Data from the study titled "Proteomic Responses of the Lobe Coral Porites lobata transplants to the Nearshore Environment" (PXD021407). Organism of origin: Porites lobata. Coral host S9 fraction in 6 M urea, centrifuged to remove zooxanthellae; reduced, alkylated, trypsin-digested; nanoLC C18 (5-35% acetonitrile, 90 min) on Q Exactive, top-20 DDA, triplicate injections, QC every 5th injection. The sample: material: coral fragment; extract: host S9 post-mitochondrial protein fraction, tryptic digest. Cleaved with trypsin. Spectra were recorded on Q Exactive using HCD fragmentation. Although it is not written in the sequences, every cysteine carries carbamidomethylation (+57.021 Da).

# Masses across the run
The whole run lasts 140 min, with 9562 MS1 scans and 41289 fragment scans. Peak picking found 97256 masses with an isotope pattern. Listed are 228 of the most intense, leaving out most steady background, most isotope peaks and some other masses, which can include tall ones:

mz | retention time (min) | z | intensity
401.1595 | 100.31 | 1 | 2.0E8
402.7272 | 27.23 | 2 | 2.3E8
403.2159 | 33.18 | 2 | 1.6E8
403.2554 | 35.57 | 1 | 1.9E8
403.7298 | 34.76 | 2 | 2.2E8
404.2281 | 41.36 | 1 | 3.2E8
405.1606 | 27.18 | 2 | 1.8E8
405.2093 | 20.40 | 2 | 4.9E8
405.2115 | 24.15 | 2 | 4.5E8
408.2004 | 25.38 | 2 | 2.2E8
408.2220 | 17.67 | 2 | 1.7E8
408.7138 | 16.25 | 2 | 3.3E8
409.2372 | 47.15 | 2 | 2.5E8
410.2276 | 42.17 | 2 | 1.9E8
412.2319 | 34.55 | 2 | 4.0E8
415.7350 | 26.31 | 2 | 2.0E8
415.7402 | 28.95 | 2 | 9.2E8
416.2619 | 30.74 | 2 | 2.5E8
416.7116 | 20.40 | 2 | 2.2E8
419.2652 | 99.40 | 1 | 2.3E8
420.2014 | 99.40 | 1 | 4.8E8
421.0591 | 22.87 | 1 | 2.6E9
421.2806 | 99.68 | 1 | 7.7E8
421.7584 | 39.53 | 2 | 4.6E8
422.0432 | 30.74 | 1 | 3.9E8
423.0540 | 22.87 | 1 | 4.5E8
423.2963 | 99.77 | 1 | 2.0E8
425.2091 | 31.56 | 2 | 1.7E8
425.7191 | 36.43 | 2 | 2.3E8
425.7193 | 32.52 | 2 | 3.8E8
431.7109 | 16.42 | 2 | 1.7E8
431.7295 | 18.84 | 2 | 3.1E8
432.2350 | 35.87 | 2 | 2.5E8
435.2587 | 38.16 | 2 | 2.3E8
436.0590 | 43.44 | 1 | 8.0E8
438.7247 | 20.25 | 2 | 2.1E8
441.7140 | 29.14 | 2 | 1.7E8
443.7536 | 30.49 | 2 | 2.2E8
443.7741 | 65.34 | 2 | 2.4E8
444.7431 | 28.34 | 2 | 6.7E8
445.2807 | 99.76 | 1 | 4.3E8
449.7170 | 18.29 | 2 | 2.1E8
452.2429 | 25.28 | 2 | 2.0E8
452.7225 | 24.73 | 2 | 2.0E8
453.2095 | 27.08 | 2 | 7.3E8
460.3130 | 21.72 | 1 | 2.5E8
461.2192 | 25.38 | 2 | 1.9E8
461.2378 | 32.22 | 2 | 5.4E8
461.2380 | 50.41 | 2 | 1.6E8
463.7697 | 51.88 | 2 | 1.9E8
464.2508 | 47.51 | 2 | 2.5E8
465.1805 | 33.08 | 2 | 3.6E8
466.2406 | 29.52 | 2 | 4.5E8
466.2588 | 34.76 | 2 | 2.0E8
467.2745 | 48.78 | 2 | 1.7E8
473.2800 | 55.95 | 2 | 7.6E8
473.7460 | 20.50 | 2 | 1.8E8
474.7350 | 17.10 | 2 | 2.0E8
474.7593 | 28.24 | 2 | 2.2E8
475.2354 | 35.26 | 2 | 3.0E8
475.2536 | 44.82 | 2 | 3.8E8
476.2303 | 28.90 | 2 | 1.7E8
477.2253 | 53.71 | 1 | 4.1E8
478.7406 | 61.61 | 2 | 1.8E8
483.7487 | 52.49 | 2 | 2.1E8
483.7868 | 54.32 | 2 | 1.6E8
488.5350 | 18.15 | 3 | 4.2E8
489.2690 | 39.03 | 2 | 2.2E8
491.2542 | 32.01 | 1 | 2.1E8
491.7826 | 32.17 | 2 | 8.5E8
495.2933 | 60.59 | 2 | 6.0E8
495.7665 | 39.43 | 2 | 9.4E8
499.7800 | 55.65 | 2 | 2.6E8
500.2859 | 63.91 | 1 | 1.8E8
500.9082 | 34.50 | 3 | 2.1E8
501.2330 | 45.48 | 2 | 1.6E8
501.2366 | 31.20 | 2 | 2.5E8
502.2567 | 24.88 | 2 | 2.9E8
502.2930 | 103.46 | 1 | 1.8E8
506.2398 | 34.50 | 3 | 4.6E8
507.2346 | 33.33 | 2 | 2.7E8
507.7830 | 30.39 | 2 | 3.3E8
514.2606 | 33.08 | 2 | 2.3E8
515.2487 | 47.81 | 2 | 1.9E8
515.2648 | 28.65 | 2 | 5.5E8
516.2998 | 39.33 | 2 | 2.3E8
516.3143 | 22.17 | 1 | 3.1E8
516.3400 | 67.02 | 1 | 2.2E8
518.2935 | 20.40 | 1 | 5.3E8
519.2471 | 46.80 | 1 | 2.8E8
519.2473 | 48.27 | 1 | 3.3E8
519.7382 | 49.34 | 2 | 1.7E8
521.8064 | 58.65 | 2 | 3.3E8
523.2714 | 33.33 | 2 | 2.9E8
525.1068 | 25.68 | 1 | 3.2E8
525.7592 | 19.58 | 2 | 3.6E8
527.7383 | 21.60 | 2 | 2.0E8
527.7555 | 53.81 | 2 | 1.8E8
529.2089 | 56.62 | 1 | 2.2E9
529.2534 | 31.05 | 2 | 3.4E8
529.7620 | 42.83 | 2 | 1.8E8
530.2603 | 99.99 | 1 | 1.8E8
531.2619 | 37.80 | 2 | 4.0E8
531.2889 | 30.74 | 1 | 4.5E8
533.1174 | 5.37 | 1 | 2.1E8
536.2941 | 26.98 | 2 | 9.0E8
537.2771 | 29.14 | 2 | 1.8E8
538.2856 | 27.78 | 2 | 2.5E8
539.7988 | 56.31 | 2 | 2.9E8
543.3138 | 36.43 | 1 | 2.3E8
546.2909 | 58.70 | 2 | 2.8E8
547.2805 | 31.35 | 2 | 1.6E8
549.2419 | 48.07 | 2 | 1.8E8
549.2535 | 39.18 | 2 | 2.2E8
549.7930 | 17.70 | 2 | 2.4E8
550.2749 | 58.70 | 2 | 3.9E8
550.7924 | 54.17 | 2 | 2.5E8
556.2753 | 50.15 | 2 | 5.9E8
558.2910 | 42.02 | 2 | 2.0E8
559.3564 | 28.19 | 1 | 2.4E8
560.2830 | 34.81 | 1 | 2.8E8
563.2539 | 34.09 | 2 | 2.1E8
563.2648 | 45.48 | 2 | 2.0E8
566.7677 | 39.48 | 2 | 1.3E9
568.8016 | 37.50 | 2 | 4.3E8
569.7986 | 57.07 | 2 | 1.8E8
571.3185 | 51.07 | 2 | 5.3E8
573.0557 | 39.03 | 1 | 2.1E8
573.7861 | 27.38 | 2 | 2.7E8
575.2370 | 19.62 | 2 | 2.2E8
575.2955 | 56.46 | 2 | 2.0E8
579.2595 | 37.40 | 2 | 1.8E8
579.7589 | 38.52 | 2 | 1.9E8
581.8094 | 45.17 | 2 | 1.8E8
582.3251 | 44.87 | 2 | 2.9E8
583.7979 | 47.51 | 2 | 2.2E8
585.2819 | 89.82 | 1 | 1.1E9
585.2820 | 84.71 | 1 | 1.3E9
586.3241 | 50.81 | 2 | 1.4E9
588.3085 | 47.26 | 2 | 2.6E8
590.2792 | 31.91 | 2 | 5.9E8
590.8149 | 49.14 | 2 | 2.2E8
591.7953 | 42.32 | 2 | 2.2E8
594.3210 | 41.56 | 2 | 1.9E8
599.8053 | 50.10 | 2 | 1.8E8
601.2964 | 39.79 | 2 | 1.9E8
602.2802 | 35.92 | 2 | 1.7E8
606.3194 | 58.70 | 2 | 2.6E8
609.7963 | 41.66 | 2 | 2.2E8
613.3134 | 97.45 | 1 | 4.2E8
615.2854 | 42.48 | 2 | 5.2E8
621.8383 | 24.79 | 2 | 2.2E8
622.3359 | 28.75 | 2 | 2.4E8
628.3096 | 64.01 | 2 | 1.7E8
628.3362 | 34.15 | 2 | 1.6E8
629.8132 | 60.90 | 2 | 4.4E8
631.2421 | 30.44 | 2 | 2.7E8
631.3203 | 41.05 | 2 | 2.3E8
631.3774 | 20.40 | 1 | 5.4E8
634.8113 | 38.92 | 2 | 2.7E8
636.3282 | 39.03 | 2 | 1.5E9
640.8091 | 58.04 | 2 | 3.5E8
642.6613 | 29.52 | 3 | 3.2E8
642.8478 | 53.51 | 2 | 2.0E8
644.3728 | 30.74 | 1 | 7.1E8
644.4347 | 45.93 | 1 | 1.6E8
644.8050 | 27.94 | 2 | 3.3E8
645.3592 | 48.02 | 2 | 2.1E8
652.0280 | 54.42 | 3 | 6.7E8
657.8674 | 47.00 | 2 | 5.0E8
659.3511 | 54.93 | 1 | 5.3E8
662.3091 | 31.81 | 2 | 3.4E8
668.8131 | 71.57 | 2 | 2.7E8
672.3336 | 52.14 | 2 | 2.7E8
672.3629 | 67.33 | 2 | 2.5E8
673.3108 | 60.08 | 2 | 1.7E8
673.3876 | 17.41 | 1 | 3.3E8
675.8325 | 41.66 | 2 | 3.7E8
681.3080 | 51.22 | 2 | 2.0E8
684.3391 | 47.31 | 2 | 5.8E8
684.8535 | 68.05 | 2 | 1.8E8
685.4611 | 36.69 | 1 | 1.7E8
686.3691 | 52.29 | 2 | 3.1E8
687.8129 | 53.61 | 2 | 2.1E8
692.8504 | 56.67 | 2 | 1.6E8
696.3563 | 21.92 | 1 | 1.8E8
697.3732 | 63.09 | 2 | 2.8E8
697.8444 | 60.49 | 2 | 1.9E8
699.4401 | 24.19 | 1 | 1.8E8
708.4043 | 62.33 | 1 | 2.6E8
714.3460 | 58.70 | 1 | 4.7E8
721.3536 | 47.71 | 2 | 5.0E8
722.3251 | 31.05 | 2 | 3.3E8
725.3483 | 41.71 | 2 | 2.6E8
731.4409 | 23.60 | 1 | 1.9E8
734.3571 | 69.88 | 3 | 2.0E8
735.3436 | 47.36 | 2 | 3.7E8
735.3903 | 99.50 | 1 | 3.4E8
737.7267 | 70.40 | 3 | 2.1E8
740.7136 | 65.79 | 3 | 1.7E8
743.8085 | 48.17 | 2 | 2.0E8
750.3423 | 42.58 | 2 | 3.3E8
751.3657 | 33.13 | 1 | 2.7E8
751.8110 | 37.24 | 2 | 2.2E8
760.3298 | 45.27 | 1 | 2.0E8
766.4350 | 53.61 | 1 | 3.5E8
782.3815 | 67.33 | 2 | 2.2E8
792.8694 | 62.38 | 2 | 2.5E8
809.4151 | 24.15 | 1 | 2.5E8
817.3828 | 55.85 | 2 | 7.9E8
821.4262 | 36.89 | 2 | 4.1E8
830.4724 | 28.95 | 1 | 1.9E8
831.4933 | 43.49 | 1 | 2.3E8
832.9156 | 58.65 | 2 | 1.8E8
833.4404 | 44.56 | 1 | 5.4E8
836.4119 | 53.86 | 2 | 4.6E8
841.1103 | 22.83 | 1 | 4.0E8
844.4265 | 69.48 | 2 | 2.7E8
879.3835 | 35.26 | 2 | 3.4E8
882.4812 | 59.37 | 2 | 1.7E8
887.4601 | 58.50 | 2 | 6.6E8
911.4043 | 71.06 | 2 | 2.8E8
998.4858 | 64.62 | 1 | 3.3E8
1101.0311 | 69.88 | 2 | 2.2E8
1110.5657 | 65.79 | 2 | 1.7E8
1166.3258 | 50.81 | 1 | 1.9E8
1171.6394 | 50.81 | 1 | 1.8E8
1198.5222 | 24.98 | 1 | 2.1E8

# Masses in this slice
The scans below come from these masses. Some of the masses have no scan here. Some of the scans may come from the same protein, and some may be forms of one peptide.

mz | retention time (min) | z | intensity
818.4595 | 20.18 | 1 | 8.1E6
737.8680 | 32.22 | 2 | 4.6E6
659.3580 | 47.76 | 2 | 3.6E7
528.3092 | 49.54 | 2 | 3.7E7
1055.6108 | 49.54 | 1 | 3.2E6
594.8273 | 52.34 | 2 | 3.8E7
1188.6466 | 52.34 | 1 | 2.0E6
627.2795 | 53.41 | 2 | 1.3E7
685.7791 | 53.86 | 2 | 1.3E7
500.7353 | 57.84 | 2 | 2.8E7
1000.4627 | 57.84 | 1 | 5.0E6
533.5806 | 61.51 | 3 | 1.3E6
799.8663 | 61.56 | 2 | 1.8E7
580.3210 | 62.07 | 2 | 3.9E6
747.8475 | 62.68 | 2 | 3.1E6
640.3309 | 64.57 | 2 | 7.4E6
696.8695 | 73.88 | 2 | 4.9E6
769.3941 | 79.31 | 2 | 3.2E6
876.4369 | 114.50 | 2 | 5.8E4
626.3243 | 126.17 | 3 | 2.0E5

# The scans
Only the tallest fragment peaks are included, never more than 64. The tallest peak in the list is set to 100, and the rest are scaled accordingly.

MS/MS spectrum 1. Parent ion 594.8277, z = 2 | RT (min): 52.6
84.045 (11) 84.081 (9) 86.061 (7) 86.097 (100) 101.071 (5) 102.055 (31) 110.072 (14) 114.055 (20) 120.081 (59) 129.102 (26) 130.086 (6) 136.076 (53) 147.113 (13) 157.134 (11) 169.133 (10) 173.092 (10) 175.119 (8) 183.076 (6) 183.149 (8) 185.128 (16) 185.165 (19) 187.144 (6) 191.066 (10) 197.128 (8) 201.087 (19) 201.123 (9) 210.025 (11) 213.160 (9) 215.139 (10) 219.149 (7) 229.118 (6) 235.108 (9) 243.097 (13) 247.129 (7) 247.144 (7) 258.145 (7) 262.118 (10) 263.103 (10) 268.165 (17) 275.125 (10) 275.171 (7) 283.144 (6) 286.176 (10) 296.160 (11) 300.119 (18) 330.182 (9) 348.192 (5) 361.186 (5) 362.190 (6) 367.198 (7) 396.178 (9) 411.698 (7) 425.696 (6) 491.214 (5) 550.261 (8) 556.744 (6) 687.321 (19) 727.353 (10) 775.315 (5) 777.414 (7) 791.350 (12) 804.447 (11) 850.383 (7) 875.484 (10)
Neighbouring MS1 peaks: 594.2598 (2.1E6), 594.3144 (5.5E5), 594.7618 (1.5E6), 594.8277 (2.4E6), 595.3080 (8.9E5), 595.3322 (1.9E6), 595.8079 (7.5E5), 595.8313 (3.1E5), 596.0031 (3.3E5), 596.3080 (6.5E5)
Identified fragments: 147.11 (y1+); 275.17 (y2+); 804.45 (y7+); 875.48 (y8+); 201.09 (b2+); 129.10 (y1-H2O+); 130.09 (y1-NH3+); 258.15 (y2-NH3+); 183.08 (b2-H2O+); 296.16 (b3-H2O+); 367.20 (b4-H2O+); 102.06 (a1+); 173.09 (a2+); 286.18 (a3+); 84.05 (Imm-E-H2O); 84.08 (Imm-K-NH3); 86.10 (Imm-L/I); 101.07 (Imm-Q)
Sequence: EAIASTLLDQK 99%
From: Aminopeptidase (PLOB_00022238, A0ABN8NND9)

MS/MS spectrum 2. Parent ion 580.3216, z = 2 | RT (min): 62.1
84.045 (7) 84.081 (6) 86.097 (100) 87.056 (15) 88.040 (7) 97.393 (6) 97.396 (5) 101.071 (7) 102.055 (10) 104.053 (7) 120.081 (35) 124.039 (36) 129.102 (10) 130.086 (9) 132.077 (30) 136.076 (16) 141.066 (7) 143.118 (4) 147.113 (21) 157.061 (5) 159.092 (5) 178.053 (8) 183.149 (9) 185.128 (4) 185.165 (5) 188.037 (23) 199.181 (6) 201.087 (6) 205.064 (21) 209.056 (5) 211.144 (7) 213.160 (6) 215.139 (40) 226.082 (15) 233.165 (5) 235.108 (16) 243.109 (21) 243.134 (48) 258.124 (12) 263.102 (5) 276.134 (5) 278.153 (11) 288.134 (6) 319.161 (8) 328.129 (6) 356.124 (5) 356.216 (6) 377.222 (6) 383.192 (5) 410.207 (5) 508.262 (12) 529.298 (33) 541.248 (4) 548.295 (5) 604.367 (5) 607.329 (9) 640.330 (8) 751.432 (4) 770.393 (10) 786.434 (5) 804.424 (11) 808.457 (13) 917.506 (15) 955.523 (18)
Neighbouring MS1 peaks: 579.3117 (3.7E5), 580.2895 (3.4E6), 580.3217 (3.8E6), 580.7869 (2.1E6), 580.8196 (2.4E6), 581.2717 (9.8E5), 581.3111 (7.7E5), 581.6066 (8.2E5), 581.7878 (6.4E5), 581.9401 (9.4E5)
Identified fragments: 147.11 (y1+); 319.16 (y3+); 529.30 (y5+); 804.42 (y7+); 917.51 (y8+); 243.13 (b2+); 356.22 (b3+); 129.10 (y1-H2O+); 130.09 (y1-NH3+); 640.33 (y6-NH3+); 215.14 (a2+); 183.15 (int(PI-CO)); 211.14 (int(PI)); 276.13 (int(FQ)); 383.19 (int(PIGD)); 84.05 (Imm-E-H2O); 84.08 (Imm-K-NH3); 86.10 (Imm-L/I); 88.04 (Imm-D); 101.07 (Imm-Q); 102.06 (Imm-E); 120.08 (Imm-F)
Sequence: IELFQPIGDK 99%
From: Aminopeptidase (PLOB_00022238, A0ABN8NND9)

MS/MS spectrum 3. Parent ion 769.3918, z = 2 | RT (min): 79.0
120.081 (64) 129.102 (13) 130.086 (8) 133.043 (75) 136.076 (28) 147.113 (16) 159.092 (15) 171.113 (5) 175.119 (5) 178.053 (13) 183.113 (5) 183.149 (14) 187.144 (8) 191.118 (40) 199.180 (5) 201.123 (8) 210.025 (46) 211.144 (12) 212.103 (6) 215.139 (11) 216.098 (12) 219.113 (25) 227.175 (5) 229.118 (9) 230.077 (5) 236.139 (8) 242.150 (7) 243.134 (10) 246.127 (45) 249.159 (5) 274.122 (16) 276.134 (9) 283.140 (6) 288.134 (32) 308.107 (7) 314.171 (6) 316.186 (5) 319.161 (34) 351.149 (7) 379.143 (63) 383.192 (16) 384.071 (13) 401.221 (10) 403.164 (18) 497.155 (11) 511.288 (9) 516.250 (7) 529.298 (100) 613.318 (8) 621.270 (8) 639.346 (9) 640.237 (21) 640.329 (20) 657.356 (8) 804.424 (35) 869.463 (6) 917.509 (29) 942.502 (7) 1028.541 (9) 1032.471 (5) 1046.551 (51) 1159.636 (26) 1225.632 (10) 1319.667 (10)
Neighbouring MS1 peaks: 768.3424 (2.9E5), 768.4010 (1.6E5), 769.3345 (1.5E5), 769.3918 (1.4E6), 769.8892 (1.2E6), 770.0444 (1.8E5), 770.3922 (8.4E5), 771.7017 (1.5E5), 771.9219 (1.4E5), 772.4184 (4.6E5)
Against scan 2, this peptide measures about 378.14 Da heavier. Shared peaks include that scan's y1+, y3+, y5+, y7+ and y8+. Moved by the same mass: that scan's b2+ to 621.27 (b5+ here).
Identified fragments: 147.11 (y1+); 319.16 (y3+); 529.30 (y5+); 657.36 (y6+); 804.42 (y7+); 917.51 (y8+); 1046.55 (y9+); 1159.64 (y10+); 1319.67 (y11+); 219.11 (b2+); 379.14 (b3+); 621.27 (b5+); 129.10 (y1-H2O+); 130.09 (y1-NH3+); 511.29 (y5-H2O+); 639.35 (y6-H2O+); 640.33 (y6-NH3+); 1028.54 (y9-H2O+); 191.12 (a2+); 351.15 (a3+); 171.11 (int(IG)); 183.15 (int(PI-CO)); 211.14 (int(PI)); 215.14 (int(IE-CO)); 243.13 (int(IE)); 246.13 (int(CI-CO)); 274.12 (int(CI)); 276.13 (int(FQ)); 308.11 (int(FC)); 383.19 (int(PIGD)); 403.16 (int(CIE)); 516.25 (int(CIEL)); 120.08 (Imm-F); 133.04 (Imm-C(cam))
Sequence: AFCIELFQPIGDK 99%
From: Aminopeptidase (PLOB_00022238, A0ABN8NND9)

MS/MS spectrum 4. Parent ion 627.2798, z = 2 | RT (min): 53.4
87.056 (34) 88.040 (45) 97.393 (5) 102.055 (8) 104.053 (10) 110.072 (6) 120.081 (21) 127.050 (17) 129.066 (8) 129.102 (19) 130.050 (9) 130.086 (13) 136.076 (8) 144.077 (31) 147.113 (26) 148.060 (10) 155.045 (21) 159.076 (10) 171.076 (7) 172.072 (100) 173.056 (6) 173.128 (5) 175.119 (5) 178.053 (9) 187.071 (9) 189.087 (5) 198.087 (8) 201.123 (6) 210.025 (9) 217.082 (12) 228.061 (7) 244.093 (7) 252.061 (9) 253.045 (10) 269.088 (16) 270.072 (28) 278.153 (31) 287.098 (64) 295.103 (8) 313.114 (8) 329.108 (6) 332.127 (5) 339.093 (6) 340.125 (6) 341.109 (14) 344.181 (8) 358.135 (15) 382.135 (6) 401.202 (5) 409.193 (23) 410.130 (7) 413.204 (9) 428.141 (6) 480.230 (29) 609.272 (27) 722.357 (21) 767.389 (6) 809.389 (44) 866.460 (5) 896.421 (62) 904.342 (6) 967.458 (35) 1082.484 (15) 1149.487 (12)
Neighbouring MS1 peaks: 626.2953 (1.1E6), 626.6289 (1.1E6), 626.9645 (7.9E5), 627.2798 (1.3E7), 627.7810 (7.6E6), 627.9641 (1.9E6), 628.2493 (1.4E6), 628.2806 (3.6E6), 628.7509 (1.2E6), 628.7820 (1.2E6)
Identified fragments: 147.11 (y1+); 278.15 (y2+); 409.19 (y3+); 480.23 (y4+); 609.27 (y5+); 722.36 (y6+); 809.39 (y7+); 896.42 (y8+); 967.46 (y9+); 1082.48 (y10+); 172.07 (b2+); 287.10 (b3+); 358.14 (b4+); 129.10 (y1-H2O+); 130.09 (y1-NH3+); 155.05 (b2-NH3+); 269.09 (b3-H2O+); 270.07 (b3-NH3+); 340.13 (b4-H2O+); 341.11 (b4-NH3+); 428.14 (b5-NH3+); 87.06 (a1+); 144.08 (a2+); 159.08 (int(AS)); 173.06 (int(GD)); 173.13 (int(SL-CO)); 187.07 (int(DA)); 201.12 (int(SL)); 244.09 (int(GDA)); 332.13 (int(EAM)); 401.20 (int(SLEA)); 88.04 (Imm-D); 102.06 (Imm-E); 104.05 (Imm-M)
Sequence: NGDASSLEAMMK 99%
From: Aminopeptidase (PLOB_00022238, A0ABN8NND9)

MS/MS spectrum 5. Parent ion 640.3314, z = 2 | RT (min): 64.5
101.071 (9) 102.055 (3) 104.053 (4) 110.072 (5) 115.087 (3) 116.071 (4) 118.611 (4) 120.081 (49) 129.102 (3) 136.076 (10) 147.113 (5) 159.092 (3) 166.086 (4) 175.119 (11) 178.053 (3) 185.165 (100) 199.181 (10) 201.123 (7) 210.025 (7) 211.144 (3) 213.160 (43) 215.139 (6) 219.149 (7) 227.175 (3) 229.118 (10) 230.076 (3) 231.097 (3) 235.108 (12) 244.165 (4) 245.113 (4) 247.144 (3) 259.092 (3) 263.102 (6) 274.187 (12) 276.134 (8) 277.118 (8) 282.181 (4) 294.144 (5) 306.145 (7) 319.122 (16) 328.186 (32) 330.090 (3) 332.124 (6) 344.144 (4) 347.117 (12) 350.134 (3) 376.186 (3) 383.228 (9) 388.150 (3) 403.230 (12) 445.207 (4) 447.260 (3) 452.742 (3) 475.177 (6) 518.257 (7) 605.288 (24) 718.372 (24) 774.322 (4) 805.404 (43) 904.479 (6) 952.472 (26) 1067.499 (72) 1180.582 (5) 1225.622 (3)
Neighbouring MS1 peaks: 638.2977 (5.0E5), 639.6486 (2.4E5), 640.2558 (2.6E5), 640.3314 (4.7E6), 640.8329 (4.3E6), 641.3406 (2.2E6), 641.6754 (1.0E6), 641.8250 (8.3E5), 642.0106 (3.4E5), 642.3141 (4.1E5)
Identified fragments: 175.12 (y1+); 274.19 (y2+); 403.23 (y3+); 518.26 (y4+); 605.29 (y5+); 718.37 (y6+); 805.40 (y7+); 952.47 (y8+); 1067.50 (y9+); 1180.58 (y10+); 213.16 (b2+); 328.19 (b3+); 294.14 (y5-H2O++); 185.17 (a2+); 201.12 (int(SL)); 229.12 (int(LD)); 235.11 (int(FS)); 263.10 (int(DF)); 332.12 (int(DFS-H2O)); 344.14 (int(DEV)); 350.13 (int(DFS)); 376.19 (int(LDF)); 102.06 (Imm-E); 120.08 (Imm-F)
Sequence: VLDFSLSDEVR 99%
From: Aminopeptidase (PLOB_00022238, A0ABN8NND9)

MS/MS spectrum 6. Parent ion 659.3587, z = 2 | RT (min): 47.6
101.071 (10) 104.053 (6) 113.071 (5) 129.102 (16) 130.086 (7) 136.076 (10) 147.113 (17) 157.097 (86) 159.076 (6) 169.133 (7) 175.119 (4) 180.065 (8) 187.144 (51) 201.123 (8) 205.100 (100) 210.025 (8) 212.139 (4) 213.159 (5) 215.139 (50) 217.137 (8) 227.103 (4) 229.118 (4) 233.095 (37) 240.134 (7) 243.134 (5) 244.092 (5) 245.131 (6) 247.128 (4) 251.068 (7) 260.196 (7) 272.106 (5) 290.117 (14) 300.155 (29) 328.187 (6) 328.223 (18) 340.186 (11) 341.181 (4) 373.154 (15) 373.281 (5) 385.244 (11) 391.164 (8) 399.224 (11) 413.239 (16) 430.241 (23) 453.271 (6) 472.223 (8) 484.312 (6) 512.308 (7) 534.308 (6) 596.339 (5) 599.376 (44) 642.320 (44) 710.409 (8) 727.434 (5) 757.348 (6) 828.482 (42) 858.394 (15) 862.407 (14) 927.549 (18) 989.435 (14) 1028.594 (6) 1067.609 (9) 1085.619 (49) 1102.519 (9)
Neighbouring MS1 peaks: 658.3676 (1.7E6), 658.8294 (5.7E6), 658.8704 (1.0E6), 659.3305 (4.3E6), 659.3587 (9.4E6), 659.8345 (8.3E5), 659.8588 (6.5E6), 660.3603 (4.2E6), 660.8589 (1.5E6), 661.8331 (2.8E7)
Identified fragments: 147.11 (y1+); 260.20 (y2+); 373.28 (y3+); 599.38 (y5+); 727.43 (y6+); 828.48 (y7+); 927.55 (y8+); 1028.59 (y9+); 1085.62 (y10+); 233.10 (b2+); 290.12 (b3+); 391.16 (b4+); 129.10 (y1-H2O+); 130.09 (y1-NH3+); 484.31 (y4-H2O+); 710.41 (y6-NH3+); 1067.61 (y10-H2O+); 534.31 (y10-H2O++); 272.11 (b3-H2O+); 373.15 (b4-H2O+); 472.22 (b5-H2O+); 205.10 (a2+); 159.08 (int(GT)); 201.12 (int(TV)); 215.14 (int(EL-CO)); 227.10 (int(PE)); 243.13 (int(EL)); 340.19 (int(PEL)); 453.27 (int(PELI)); 101.07 (Imm-Q); 104.05 (Imm-M)
Sequence: TMGTVTQPELIK 99%
From: Aminopeptidase (PLOB_00022238, A0ABN8NND9)

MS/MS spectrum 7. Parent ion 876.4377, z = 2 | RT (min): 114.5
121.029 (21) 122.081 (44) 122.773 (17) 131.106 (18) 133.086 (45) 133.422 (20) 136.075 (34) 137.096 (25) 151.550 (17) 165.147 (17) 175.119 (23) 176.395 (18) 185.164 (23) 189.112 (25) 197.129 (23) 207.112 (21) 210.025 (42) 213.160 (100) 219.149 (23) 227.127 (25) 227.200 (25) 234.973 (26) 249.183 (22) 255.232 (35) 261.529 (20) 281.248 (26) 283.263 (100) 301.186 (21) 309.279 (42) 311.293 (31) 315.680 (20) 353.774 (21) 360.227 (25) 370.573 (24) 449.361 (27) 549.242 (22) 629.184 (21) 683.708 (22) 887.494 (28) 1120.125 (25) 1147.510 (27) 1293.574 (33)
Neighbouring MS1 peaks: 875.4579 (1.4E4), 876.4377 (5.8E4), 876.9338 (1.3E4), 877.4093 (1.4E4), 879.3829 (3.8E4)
Identified fragments: none
Sequence: unidentified

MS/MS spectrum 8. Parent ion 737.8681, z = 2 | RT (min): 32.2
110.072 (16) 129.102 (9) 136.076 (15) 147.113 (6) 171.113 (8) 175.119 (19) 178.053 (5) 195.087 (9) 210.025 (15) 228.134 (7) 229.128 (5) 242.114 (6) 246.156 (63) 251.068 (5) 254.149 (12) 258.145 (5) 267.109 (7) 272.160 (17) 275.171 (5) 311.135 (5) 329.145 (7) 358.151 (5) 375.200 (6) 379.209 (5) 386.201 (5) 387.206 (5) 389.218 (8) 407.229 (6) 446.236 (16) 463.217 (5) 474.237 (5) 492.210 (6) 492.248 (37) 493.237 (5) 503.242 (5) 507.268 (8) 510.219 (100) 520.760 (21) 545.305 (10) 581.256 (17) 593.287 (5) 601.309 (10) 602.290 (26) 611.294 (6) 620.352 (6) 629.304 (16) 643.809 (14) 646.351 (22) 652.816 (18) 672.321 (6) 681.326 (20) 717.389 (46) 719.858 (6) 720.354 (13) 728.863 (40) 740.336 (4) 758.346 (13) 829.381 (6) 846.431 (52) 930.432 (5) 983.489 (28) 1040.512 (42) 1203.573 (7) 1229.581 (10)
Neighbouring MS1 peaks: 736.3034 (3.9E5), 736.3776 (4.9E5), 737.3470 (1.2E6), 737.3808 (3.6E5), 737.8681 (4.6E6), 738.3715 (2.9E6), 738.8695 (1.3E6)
Identified fragments: 175.12 (y1+); 246.16 (y2+); 375.20 (y3+); 446.24 (y4+); 545.31 (y5+); 646.35 (y6+); 717.39 (y7+); 846.43 (y8+); 983.49 (y9+); 1040.51 (y10+); 520.76 (y10++); 1203.57 (y11+); 602.29 (y11++); 652.82 (y12++); 681.33 (y13++); 171.11 (b2+); 272.16 (b3+); 492.25 (b5+); 629.30 (b6+); 758.35 (b7+); 829.38 (b8+); 930.43 (b9+); 1229.58 (b12+); 229.13 (y2-NH3+); 593.29 (y11-H2O++); 643.81 (y12-H2O++); 672.32 (y13-H2O++); 254.15 (b3-H2O+); 474.24 (b5-H2O+); 611.29 (b6-H2O+); 740.34 (b7-H2O+); 601.31 (a6+); 728.86 (p-H2O++); 195.09 (int(GH)); 267.11 (int(HE)); 358.15 (int(YGH)); 110.07 (Imm-H); 136.08 (Imm-Y)
Sequence: LGTYGHEATVAEAR 99%
From: Aminopeptidase (PLOB_00022238, A0ABN8NND9)

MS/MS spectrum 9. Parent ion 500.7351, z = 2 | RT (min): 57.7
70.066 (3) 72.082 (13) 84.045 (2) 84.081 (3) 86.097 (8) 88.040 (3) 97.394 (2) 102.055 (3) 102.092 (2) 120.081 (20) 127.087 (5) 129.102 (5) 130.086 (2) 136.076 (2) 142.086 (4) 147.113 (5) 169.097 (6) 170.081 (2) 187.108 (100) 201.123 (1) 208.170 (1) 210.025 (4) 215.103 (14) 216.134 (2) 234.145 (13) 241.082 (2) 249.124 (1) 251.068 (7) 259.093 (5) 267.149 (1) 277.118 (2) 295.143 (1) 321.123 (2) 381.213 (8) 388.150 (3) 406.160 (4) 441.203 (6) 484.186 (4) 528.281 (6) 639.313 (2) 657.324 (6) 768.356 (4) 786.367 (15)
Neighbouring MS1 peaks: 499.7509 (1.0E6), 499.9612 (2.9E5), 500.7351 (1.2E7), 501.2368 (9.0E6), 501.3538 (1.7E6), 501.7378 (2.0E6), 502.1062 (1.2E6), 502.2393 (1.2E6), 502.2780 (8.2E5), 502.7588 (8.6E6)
Identified fragments: 147.11 (y1+); 234.15 (y2+); 381.21 (y3+); 528.28 (y4+); 657.32 (y5+); 786.37 (y6+); 215.10 (b2+); 129.10 (y1-H2O+); 130.09 (y1-NH3+); 216.13 (y2-H2O+); 639.31 (y5-H2O+); 768.36 (y6-H2O+); 88.04 (a1+); 187.11 (a2+); 241.08 (int(EE-H2O)); 249.12 (int(EF-CO)); 259.09 (int(EE)); 267.15 (int(FF-CO)); 277.12 (int(EF)); 295.14 (int(FF)); 388.15 (int(EEF-H2O)); 406.16 (int(EEF)); 72.08 (Imm-V); 84.05 (Imm-E-H2O); 84.08 (Imm-K-NH3); 102.06 (Imm-E); 120.08 (Imm-F)
Sequence: DVEEFFSK 98%
From: Aminopeptidase (PLOB_00022238, A0ABN8NND9)

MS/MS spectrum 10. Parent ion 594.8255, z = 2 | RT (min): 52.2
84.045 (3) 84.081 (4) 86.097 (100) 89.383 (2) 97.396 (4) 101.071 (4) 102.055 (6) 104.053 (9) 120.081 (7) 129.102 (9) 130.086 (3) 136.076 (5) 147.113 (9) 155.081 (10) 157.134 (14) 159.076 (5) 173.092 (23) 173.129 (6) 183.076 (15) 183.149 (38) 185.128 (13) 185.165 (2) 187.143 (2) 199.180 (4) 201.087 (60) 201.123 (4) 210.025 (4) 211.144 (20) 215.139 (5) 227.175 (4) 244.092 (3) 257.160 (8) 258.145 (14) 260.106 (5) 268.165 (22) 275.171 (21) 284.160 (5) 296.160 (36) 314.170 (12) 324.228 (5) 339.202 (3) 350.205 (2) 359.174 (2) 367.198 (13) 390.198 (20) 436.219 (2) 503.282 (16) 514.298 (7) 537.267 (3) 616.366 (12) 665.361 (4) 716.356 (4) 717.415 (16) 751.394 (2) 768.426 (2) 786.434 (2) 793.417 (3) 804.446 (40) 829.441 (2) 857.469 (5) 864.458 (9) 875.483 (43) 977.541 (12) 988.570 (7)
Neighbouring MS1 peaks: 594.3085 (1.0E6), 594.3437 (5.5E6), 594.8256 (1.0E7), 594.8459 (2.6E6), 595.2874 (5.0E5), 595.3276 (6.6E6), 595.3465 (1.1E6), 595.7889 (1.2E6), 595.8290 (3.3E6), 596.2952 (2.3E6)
The same precursor as scan 1 and at about the same time. The peaks in common include scan 1's b2+, y1+, y2+, y7+ and y8+.
Identified fragments: 147.11 (y1+); 275.17 (y2+); 390.20 (y3+); 503.28 (y4+); 616.37 (y5+); 717.42 (y6+); 804.45 (y7+); 875.48 (y8+); 988.57 (y9+); 201.09 (b2+); 314.17 (b3+); 129.10 (y1-H2O+); 130.09 (y1-NH3+); 257.16 (y2-H2O+); 258.15 (y2-NH3+); 350.21 (y6-H2O++); 786.43 (y7-H2O+); 857.47 (y8-H2O+); 183.08 (b2-H2O+); 296.16 (b3-H2O+); 367.20 (b4-H2O+); 102.06 (a1+); 173.09 (a2+); 157.13 (int(AI-CO)); 159.08 (int(AS)); 185.13 (int(AI)); 187.14 (int(TL-CO)); 199.18 (int(LL-CO)); 215.14 (int(TL)); 227.18 (int(LL)); 244.09 (int(DQ)); 84.05 (Imm-E-H2O); 84.08 (Imm-K-NH3); 86.10 (Imm-L/I); 101.07 (Imm-Q)
Sequence: EAIASTLLDQK 99%
From: Aminopeptidase (PLOB_00022238, A0ABN8NND9)

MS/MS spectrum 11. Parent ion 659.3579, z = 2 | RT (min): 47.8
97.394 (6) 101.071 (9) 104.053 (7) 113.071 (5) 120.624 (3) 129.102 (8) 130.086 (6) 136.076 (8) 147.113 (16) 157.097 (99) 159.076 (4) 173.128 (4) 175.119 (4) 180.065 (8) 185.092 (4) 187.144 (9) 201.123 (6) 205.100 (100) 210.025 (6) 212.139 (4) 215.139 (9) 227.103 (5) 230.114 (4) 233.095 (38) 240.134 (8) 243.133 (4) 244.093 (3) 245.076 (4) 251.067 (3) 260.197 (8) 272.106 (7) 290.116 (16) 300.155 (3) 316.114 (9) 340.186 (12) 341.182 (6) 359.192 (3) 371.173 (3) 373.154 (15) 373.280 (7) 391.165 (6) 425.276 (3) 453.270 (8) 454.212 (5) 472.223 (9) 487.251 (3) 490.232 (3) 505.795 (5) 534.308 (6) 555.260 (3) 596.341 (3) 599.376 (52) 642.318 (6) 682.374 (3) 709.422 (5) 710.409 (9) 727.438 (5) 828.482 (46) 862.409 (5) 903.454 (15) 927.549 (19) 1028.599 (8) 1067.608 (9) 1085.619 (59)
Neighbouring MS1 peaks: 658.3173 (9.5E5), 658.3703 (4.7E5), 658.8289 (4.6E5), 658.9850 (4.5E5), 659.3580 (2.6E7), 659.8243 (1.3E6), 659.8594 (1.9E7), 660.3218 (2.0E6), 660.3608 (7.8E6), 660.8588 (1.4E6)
Same precursor as scan 6 and at about the same time. Shared peaks include scan 6's y2+, y3+, y5+, y6+, y7+, y8+, y9+ and y10+.
Identified fragments: 147.11 (y1+); 260.20 (y2+); 373.28 (y3+); 599.38 (y5+); 727.44 (y6+); 828.48 (y7+); 927.55 (y8+); 1028.60 (y9+); 1085.62 (y10+); 233.10 (b2+); 290.12 (b3+); 391.17 (b4+); 490.23 (b5+); 129.10 (y1-H2O+); 130.09 (y1-NH3+); 709.42 (y6-H2O+); 710.41 (y6-NH3+); 505.80 (y9-H2O++); 1067.61 (y10-H2O+); 534.31 (y10-H2O++); 272.11 (b3-H2O+); 373.15 (b4-H2O+); 472.22 (b5-H2O+); 205.10 (a2+); 159.08 (int(GT)); 173.13 (int(TV-CO)); 201.12 (int(TV)); 215.14 (int(EL-CO)); 227.10 (int(PE)); 230.11 (int(TQ)); 243.13 (int(EL)); 340.19 (int(PEL)); 359.19 (int(GTVT)); 453.27 (int(PELI)); 101.07 (Imm-Q); 104.05 (Imm-M)
Sequence: TMGTVTQPELIK 99%
From: Aminopeptidase (PLOB_00022238, A0ABN8NND9)

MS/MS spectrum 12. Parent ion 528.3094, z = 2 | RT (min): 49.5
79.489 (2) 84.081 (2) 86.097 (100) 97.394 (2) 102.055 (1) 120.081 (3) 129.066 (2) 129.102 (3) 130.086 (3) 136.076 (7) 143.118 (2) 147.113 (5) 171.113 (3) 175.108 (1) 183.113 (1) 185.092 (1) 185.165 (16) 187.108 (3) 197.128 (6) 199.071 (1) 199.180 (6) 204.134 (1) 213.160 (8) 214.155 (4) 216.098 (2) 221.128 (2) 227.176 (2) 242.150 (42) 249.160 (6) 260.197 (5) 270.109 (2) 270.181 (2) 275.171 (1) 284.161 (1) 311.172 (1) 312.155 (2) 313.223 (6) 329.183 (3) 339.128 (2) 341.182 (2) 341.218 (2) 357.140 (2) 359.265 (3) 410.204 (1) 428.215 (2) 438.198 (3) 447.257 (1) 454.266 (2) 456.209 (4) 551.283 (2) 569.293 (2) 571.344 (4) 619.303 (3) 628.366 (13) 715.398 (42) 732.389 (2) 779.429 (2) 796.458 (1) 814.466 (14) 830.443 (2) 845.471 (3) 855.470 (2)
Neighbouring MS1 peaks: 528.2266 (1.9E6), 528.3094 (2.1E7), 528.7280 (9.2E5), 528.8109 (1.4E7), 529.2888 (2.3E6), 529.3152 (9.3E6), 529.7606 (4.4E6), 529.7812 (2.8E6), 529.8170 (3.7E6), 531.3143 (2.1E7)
Identified fragments: 147.11 (y1+); 260.20 (y2+); 359.27 (y3+); 571.34 (y5+); 628.37 (y6+); 715.40 (y7+); 814.47 (y8+); 129.07 (b2+); 242.15 (b3+); 341.22 (b4+); 129.10 (y1-H2O+); 130.09 (y1-NH3+); 796.46 (y8-H2O+); 214.16 (a3+); 313.22 (a4+); 143.12 (int(GL-CO)); 171.11 (int(GL)); 185.17 (int(LV-CO)); 187.11 (int(VS)); 213.16 (int(LV)); 270.11 (int(GPD)); 270.18 (int(GLV)); 312.16 (int(PDV)); 341.18 (int(VSGP)); 357.14 (int(SGPD)); 84.08 (Imm-K-NH3); 86.10 (Imm-L/I)
Sequence: AGLVSGPDVLK 99%
From: Aminopeptidase (PLOB_00022238, A0ABN8NND9)

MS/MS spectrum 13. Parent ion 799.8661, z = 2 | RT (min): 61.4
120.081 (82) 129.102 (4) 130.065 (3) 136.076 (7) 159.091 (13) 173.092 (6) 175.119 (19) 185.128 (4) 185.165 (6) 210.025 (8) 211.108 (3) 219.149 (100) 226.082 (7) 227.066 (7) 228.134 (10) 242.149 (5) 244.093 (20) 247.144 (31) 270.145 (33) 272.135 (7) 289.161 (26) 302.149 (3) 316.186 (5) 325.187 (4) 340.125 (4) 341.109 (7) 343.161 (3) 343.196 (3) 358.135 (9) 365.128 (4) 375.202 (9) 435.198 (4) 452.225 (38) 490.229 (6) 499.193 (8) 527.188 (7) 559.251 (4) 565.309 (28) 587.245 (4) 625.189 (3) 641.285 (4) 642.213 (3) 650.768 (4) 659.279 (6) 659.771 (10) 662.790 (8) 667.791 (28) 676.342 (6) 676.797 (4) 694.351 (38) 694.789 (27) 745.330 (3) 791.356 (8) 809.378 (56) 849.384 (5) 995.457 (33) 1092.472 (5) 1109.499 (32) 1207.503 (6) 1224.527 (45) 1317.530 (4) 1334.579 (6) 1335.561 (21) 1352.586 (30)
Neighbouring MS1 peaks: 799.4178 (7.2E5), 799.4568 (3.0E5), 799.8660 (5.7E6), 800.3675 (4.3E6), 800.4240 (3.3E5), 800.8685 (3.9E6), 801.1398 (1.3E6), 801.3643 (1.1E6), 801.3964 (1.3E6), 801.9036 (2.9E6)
Identified fragments: 175.12 (y1+); 289.16 (y2+); 452.23 (y3+); 565.31 (y4+); 694.35 (y5+); 809.38 (y6+); 995.46 (y7+); 1109.50 (y8+); 1224.53 (y9+); 1352.59 (y10+); 676.80 (y10++); 247.14 (b2+); 375.20 (b3+); 490.23 (b4+); 272.14 (y2-NH3+); 435.20 (y3-NH3+); 676.34 (y5-H2O+); 1092.47 (y8-NH3+); 1207.50 (y9-NH3+); 1334.58 (y10-H2O+); 1335.56 (y10-NH3+); 667.79 (y10-H2O++); 587.25 (b5-NH3+); 219.15 (a2+); 791.36 (p-NH3++); 228.13 (int(VQ)); 244.09 (int(QD)); 343.16 (int(VQD)); 358.14 (int(QDN)); 120.08 (Imm-F); 136.08 (Imm-Y); 159.09 (Imm-W)
Sequence: FVQDNWDELYNR 99%
From: Aminopeptidase (PLOB_00022238, A0ABN8NND9)

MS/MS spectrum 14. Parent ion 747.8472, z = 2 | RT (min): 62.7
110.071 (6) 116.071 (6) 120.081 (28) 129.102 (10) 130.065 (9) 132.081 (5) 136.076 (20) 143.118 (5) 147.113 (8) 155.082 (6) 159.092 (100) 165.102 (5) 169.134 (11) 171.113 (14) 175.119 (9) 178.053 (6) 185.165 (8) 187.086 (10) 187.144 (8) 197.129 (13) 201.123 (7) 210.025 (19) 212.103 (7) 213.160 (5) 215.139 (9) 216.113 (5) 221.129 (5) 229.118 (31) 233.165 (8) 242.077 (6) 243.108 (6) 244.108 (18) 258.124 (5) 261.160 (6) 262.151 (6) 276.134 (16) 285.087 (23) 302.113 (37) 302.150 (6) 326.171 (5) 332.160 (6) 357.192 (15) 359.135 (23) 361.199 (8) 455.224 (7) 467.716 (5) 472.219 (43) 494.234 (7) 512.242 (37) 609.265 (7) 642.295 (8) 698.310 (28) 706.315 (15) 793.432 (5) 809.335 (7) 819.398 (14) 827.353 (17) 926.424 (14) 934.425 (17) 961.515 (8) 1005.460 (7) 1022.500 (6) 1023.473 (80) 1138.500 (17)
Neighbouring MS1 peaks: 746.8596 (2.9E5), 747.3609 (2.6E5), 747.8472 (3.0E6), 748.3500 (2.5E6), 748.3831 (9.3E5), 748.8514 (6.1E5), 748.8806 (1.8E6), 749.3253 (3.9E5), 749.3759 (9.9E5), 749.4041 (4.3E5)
Identified fragments: 455.22 (y4+); 512.24 (y5+); 698.31 (y7+); 827.35 (y8+); 926.42 (y9+); 1023.47 (y10+); 1138.50 (y11+); 171.11 (b2+); 357.19 (b3+); 472.22 (b4+); 494.23 (y5-H2O+); 809.34 (y8-H2O+); 1005.46 (y10-H2O+); 143.12 (a2+); 169.13 (int(PV-CO)); 197.13 (int(PV)); 201.12 (int(VE-CO)); 216.11 (int(GW-CO)); 229.12 (int(VE)); 244.11 (int(GW)); 302.11 (int(WD)); 326.17 (int(PVE)); 359.14 (int(GWD)); 110.07 (Imm-H); 159.09 (Imm-W)
Sequence: LGWDPVEGEGHLDA 99%
From: Aminopeptidase (PLOB_00022238, A0ABN8NND9)

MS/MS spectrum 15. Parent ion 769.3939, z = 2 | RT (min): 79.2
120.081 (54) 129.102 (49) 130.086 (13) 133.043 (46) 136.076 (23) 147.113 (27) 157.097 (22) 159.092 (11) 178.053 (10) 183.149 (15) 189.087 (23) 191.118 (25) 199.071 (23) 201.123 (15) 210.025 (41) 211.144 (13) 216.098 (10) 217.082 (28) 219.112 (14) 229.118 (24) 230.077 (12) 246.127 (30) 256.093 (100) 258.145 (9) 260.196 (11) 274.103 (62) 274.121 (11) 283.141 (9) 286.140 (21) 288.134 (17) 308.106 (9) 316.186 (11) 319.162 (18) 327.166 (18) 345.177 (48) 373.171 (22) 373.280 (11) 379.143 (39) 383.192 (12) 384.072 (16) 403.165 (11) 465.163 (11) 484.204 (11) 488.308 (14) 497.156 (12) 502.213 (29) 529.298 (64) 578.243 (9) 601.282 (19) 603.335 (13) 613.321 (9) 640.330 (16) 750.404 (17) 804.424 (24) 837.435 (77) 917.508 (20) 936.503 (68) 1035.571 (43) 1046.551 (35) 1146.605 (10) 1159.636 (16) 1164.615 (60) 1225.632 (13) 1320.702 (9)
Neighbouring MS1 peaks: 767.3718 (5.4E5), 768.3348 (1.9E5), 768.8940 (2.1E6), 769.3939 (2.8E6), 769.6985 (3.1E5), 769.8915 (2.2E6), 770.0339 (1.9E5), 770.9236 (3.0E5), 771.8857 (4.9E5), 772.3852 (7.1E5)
The same precursor as scan 3 and at about the same time. The peaks in common include scan 3's b3+, y1+, y3+, y5+, y7+, y8+, y9+ and y10+.
Identified fragments: 147.11 (y1+); 319.16 (y3+); 529.30 (y5+); 804.42 (y7+); 917.51 (y8+); 1046.55 (y9+); 1159.64 (y10+); 219.11 (b2+); 379.14 (b3+); 129.10 (y1-H2O+); 130.09 (y1-NH3+); 640.33 (y6-NH3+); 191.12 (a2+); 286.14 (int(IGD)); 383.19 (int(PIGD)); 403.17 (int(CIE)); 120.08 (Imm-F); 133.04 (Imm-C(cam))
Sequence: AFCIELFQPIGDK 99%
From: Aminopeptidase (PLOB_00022238, A0ABN8NND9)

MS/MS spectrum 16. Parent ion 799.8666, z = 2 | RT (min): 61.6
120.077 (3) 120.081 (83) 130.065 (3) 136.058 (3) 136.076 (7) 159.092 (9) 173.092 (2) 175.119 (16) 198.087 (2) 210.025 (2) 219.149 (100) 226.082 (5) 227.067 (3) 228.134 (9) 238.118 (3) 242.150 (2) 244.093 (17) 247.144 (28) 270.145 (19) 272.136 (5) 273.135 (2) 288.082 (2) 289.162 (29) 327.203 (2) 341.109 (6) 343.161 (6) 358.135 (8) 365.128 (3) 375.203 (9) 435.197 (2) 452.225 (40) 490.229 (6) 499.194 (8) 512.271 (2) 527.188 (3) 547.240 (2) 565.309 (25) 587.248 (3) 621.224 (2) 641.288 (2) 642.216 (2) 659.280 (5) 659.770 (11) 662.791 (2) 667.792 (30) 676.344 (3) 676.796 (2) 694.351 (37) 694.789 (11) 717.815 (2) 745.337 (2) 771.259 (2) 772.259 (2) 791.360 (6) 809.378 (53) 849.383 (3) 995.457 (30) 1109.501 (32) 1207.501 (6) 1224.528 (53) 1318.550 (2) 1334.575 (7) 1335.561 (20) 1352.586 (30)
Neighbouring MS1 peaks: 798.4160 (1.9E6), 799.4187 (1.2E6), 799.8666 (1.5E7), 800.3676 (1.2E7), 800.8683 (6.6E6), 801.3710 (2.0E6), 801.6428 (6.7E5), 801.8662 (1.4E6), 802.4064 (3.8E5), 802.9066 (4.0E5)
The same precursor as scan 13 and at about the same time. The peaks in common include scan 13's y4+, y5+, y6+, y7+, y8+, y9+, y10+ and y10++.
Identified fragments: 175.12 (y1+); 289.16 (y2+); 452.23 (y3+); 565.31 (y4+); 694.35 (y5+); 809.38 (y6+); 995.46 (y7+); 1109.50 (y8+); 1224.53 (y9+); 1352.59 (y10+); 676.80 (y10++); 247.14 (b2+); 375.20 (b3+); 490.23 (b4+); 272.14 (y2-NH3+); 435.20 (y3-NH3+); 676.34 (y5-H2O+); 1207.50 (y9-NH3+); 1334.58 (y10-H2O+); 1335.56 (y10-NH3+); 667.79 (y10-H2O++); 717.82 (y11-NH3++); 587.25 (b5-NH3+); 219.15 (a2+); 791.36 (p-NH3++); 228.13 (int(VQ)); 244.09 (int(QD)); 343.16 (int(VQD)); 358.14 (int(QDN)); 120.08 (Imm-F); 136.08 (Imm-Y); 159.09 (Imm-W)
Sequence: FVQDNWDELYNR 99%
From: Aminopeptidase (PLOB_00022238, A0ABN8NND9)

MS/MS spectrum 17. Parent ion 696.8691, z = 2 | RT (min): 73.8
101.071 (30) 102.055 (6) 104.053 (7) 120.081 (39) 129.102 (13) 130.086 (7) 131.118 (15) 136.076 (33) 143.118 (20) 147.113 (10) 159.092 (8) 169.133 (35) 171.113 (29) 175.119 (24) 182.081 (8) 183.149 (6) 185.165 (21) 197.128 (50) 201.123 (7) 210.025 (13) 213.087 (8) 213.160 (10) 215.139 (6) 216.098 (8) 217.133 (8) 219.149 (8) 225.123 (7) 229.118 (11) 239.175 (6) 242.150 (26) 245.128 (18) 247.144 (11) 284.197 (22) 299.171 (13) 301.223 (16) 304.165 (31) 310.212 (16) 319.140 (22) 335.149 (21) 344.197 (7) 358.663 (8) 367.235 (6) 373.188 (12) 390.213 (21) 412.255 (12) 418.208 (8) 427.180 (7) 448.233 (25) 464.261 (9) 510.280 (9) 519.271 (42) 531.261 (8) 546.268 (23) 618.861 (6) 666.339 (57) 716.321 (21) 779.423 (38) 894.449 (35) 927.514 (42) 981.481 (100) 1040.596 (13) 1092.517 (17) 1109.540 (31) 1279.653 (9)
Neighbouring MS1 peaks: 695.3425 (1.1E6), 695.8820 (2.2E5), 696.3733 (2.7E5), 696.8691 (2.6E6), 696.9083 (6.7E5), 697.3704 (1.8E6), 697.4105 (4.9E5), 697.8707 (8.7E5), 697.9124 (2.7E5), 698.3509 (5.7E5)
Identified fragments: 175.12 (y1+); 335.15 (y2+); 448.23 (y3+); 519.27 (y4+); 666.34 (y5+); 779.42 (y6+); 390.21 (y6++); 894.45 (y7+); 981.48 (y8+); 1109.54 (y9+); 1279.65 (y11+); 171.11 (b2+); 284.20 (b3+); 412.26 (b4+); 1092.52 (y9-NH3+); 546.27 (y9-H2O++); 143.12 (a2+); 201.12 (int(DL-CO)); 216.10 (int(QS)); 229.12 (int(DL)); 242.15 (int(LQ)); 299.17 (int(GLQ)); 101.07 (Imm-Q); 120.08 (Imm-F)
Sequence: LGLQSDLFALCR 99%
From: Aminopeptidase (PLOB_00022238, A0ABN8NND9)

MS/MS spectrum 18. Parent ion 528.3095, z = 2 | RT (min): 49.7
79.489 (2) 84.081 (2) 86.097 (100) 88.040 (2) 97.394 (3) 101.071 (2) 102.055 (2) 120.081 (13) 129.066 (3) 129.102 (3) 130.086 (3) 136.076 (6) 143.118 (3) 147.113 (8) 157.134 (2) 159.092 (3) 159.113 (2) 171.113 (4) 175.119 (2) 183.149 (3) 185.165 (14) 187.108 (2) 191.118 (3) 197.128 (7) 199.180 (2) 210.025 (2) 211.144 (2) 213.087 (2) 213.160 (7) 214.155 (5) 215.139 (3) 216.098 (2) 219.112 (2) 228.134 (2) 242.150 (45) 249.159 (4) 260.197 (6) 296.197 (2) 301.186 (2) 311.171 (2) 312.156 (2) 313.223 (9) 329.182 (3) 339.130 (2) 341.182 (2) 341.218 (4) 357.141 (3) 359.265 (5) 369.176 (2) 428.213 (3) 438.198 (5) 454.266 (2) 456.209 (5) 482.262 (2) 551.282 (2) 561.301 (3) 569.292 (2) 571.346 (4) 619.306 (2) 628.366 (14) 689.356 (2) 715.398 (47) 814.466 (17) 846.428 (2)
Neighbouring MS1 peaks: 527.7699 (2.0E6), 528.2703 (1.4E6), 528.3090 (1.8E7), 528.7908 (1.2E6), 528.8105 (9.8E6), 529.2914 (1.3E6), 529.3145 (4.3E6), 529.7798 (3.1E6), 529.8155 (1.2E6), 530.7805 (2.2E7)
The same precursor as scan 12 and at about the same time. Shared peaks include that scan's b4+, y1+, y2+, y3+, y5+, y6+, y7+ and y8+.
Identified fragments: 147.11 (y1+); 260.20 (y2+); 359.27 (y3+); 571.35 (y5+); 628.37 (y6+); 715.40 (y7+); 814.47 (y8+); 129.07 (b2+); 242.15 (b3+); 341.22 (b4+); 129.10 (y1-H2O+); 130.09 (y1-NH3+); 101.07 (a2+); 214.16 (a3+); 313.22 (a4+); 143.12 (int(GL-CO)); 159.11 (int(VS-CO)); 171.11 (int(GL)); 185.17 (int(LV-CO)); 187.11 (int(VS)); 213.09 (int(PD)); 213.16 (int(LV)); 312.16 (int(PDV)); 341.18 (int(VSGP)); 357.14 (int(SGPD)); 369.18 (int(GPDV)); 84.08 (Imm-K-NH3); 86.10 (Imm-L/I); 88.04 (Imm-D)
Sequence: AGLVSGPDVLK 99%
From: Aminopeptidase (PLOB_00022238, A0ABN8NND9)

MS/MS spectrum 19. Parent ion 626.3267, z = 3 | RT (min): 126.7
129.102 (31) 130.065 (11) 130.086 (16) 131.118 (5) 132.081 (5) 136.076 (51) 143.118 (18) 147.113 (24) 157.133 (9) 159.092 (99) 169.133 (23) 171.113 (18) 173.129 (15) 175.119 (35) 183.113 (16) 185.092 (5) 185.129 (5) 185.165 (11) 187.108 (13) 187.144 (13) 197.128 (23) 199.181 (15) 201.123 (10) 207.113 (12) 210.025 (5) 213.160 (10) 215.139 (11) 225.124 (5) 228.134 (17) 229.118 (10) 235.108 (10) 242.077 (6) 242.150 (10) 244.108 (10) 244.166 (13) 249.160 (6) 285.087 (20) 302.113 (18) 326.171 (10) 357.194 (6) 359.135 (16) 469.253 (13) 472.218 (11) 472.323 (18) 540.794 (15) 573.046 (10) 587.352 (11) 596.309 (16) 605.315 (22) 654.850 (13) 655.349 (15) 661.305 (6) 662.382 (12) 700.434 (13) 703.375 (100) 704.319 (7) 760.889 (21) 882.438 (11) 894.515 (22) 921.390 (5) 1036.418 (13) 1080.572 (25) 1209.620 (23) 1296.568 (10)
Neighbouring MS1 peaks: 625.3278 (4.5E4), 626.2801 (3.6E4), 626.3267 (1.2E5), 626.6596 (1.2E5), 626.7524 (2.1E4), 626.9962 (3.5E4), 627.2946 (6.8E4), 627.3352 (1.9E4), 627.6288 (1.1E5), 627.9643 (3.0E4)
Against scan 14, this peptide measures about 382.28 Da heavier. The peaks in common include that scan's b2+, b3+ and b4+. Shifted by that mass: scan 14's y5+ to 894.52 (y8+ here), y7+ to 1080.57 (y10+ here), y8+ to 1209.62 (y11+ here).
Identified fragments: 175.12 (y1+); 472.32 (y4+); 587.35 (y5+); 700.43 (y6+); 894.52 (y8+); 1080.57 (y10+); 540.79 (y10++); 1209.62 (y11+); 605.32 (y11++); 654.85 (y12++); 703.38 (y13++); 760.89 (y14++); 882.44 (y16++); 171.11 (b2+); 357.19 (b3+); 472.22 (b4+); 596.31 (y11-H2O++); 143.12 (a2+); 157.13 (int(AL-CO)); 169.13 (int(PV-CO)); 185.13 (int(AL)); 197.13 (int(PV)); 201.12 (int(VE-CO)); 229.12 (int(VE)); 244.11 (int(GW)); 302.11 (int(WD)); 326.17 (int(PVE)); 359.14 (int(GWD)); 159.09 (Imm-W); 655.35 (y12++ isotope)
Sequence: LGWDPVEGEGHLDALLR 99%
From: Aminopeptidase (PLOB_00022238, A0ABN8NND9)

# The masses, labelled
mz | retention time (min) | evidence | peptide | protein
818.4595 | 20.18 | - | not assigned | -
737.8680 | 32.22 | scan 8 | LGTYGHEATVAEAR | Aminopeptidase (A0ABN8NND9)
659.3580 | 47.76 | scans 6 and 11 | TMGTVTQPELIK | Aminopeptidase (A0ABN8NND9)
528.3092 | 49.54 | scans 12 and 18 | AGLVSGPDVLK | Aminopeptidase (A0ABN8NND9)
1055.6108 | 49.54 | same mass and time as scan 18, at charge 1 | AGLVSGPDVLK | Aminopeptidase (A0ABN8NND9)
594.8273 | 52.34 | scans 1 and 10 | EAIASTLLDQK | Aminopeptidase (A0ABN8NND9)
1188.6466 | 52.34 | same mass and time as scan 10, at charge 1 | EAIASTLLDQK | Aminopeptidase (A0ABN8NND9)
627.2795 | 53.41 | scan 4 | NGDASSLEAMMK | Aminopeptidase (A0ABN8NND9)
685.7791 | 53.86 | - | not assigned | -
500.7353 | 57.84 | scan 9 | DVEEFFSK | Aminopeptidase (A0ABN8NND9)
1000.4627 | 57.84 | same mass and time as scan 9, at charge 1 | DVEEFFSK | Aminopeptidase (A0ABN8NND9)
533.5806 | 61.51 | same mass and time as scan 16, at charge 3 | FVQDNWDELYNR | Aminopeptidase (A0ABN8NND9)
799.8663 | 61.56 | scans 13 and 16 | FVQDNWDELYNR | Aminopeptidase (A0ABN8NND9)
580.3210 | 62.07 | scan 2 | IELFQPIGDK | Aminopeptidase (A0ABN8NND9)
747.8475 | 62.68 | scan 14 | LGWDPVEGEGHLDA | Aminopeptidase (A0ABN8NND9)
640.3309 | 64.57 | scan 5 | VLDFSLSDEVR | Aminopeptidase (A0ABN8NND9)
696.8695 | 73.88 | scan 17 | LGLQSDLFALCR | Aminopeptidase (A0ABN8NND9)
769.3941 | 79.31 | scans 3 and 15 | AFCIELFQPIGDK | Aminopeptidase (A0ABN8NND9)
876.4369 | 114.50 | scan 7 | not assigned | -
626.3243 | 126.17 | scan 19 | LGWDPVEGEGHLDALLR | Aminopeptidase (A0ABN8NND9)

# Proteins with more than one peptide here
- Scans 1, 2, 3, 4, 5, 6, 8, 9, 10, 11, 12, 13, 14, 15, 16, 17, 18 and 19: 13 peptides of Aminopeptidase (PLOB_00022238, A0ABN8NND9). These scans cover residues 555-565, 617-639, 678-707, 714-727, 755-766, 783-794, 796-806, 830-841 and 867-874 of its 914 residues.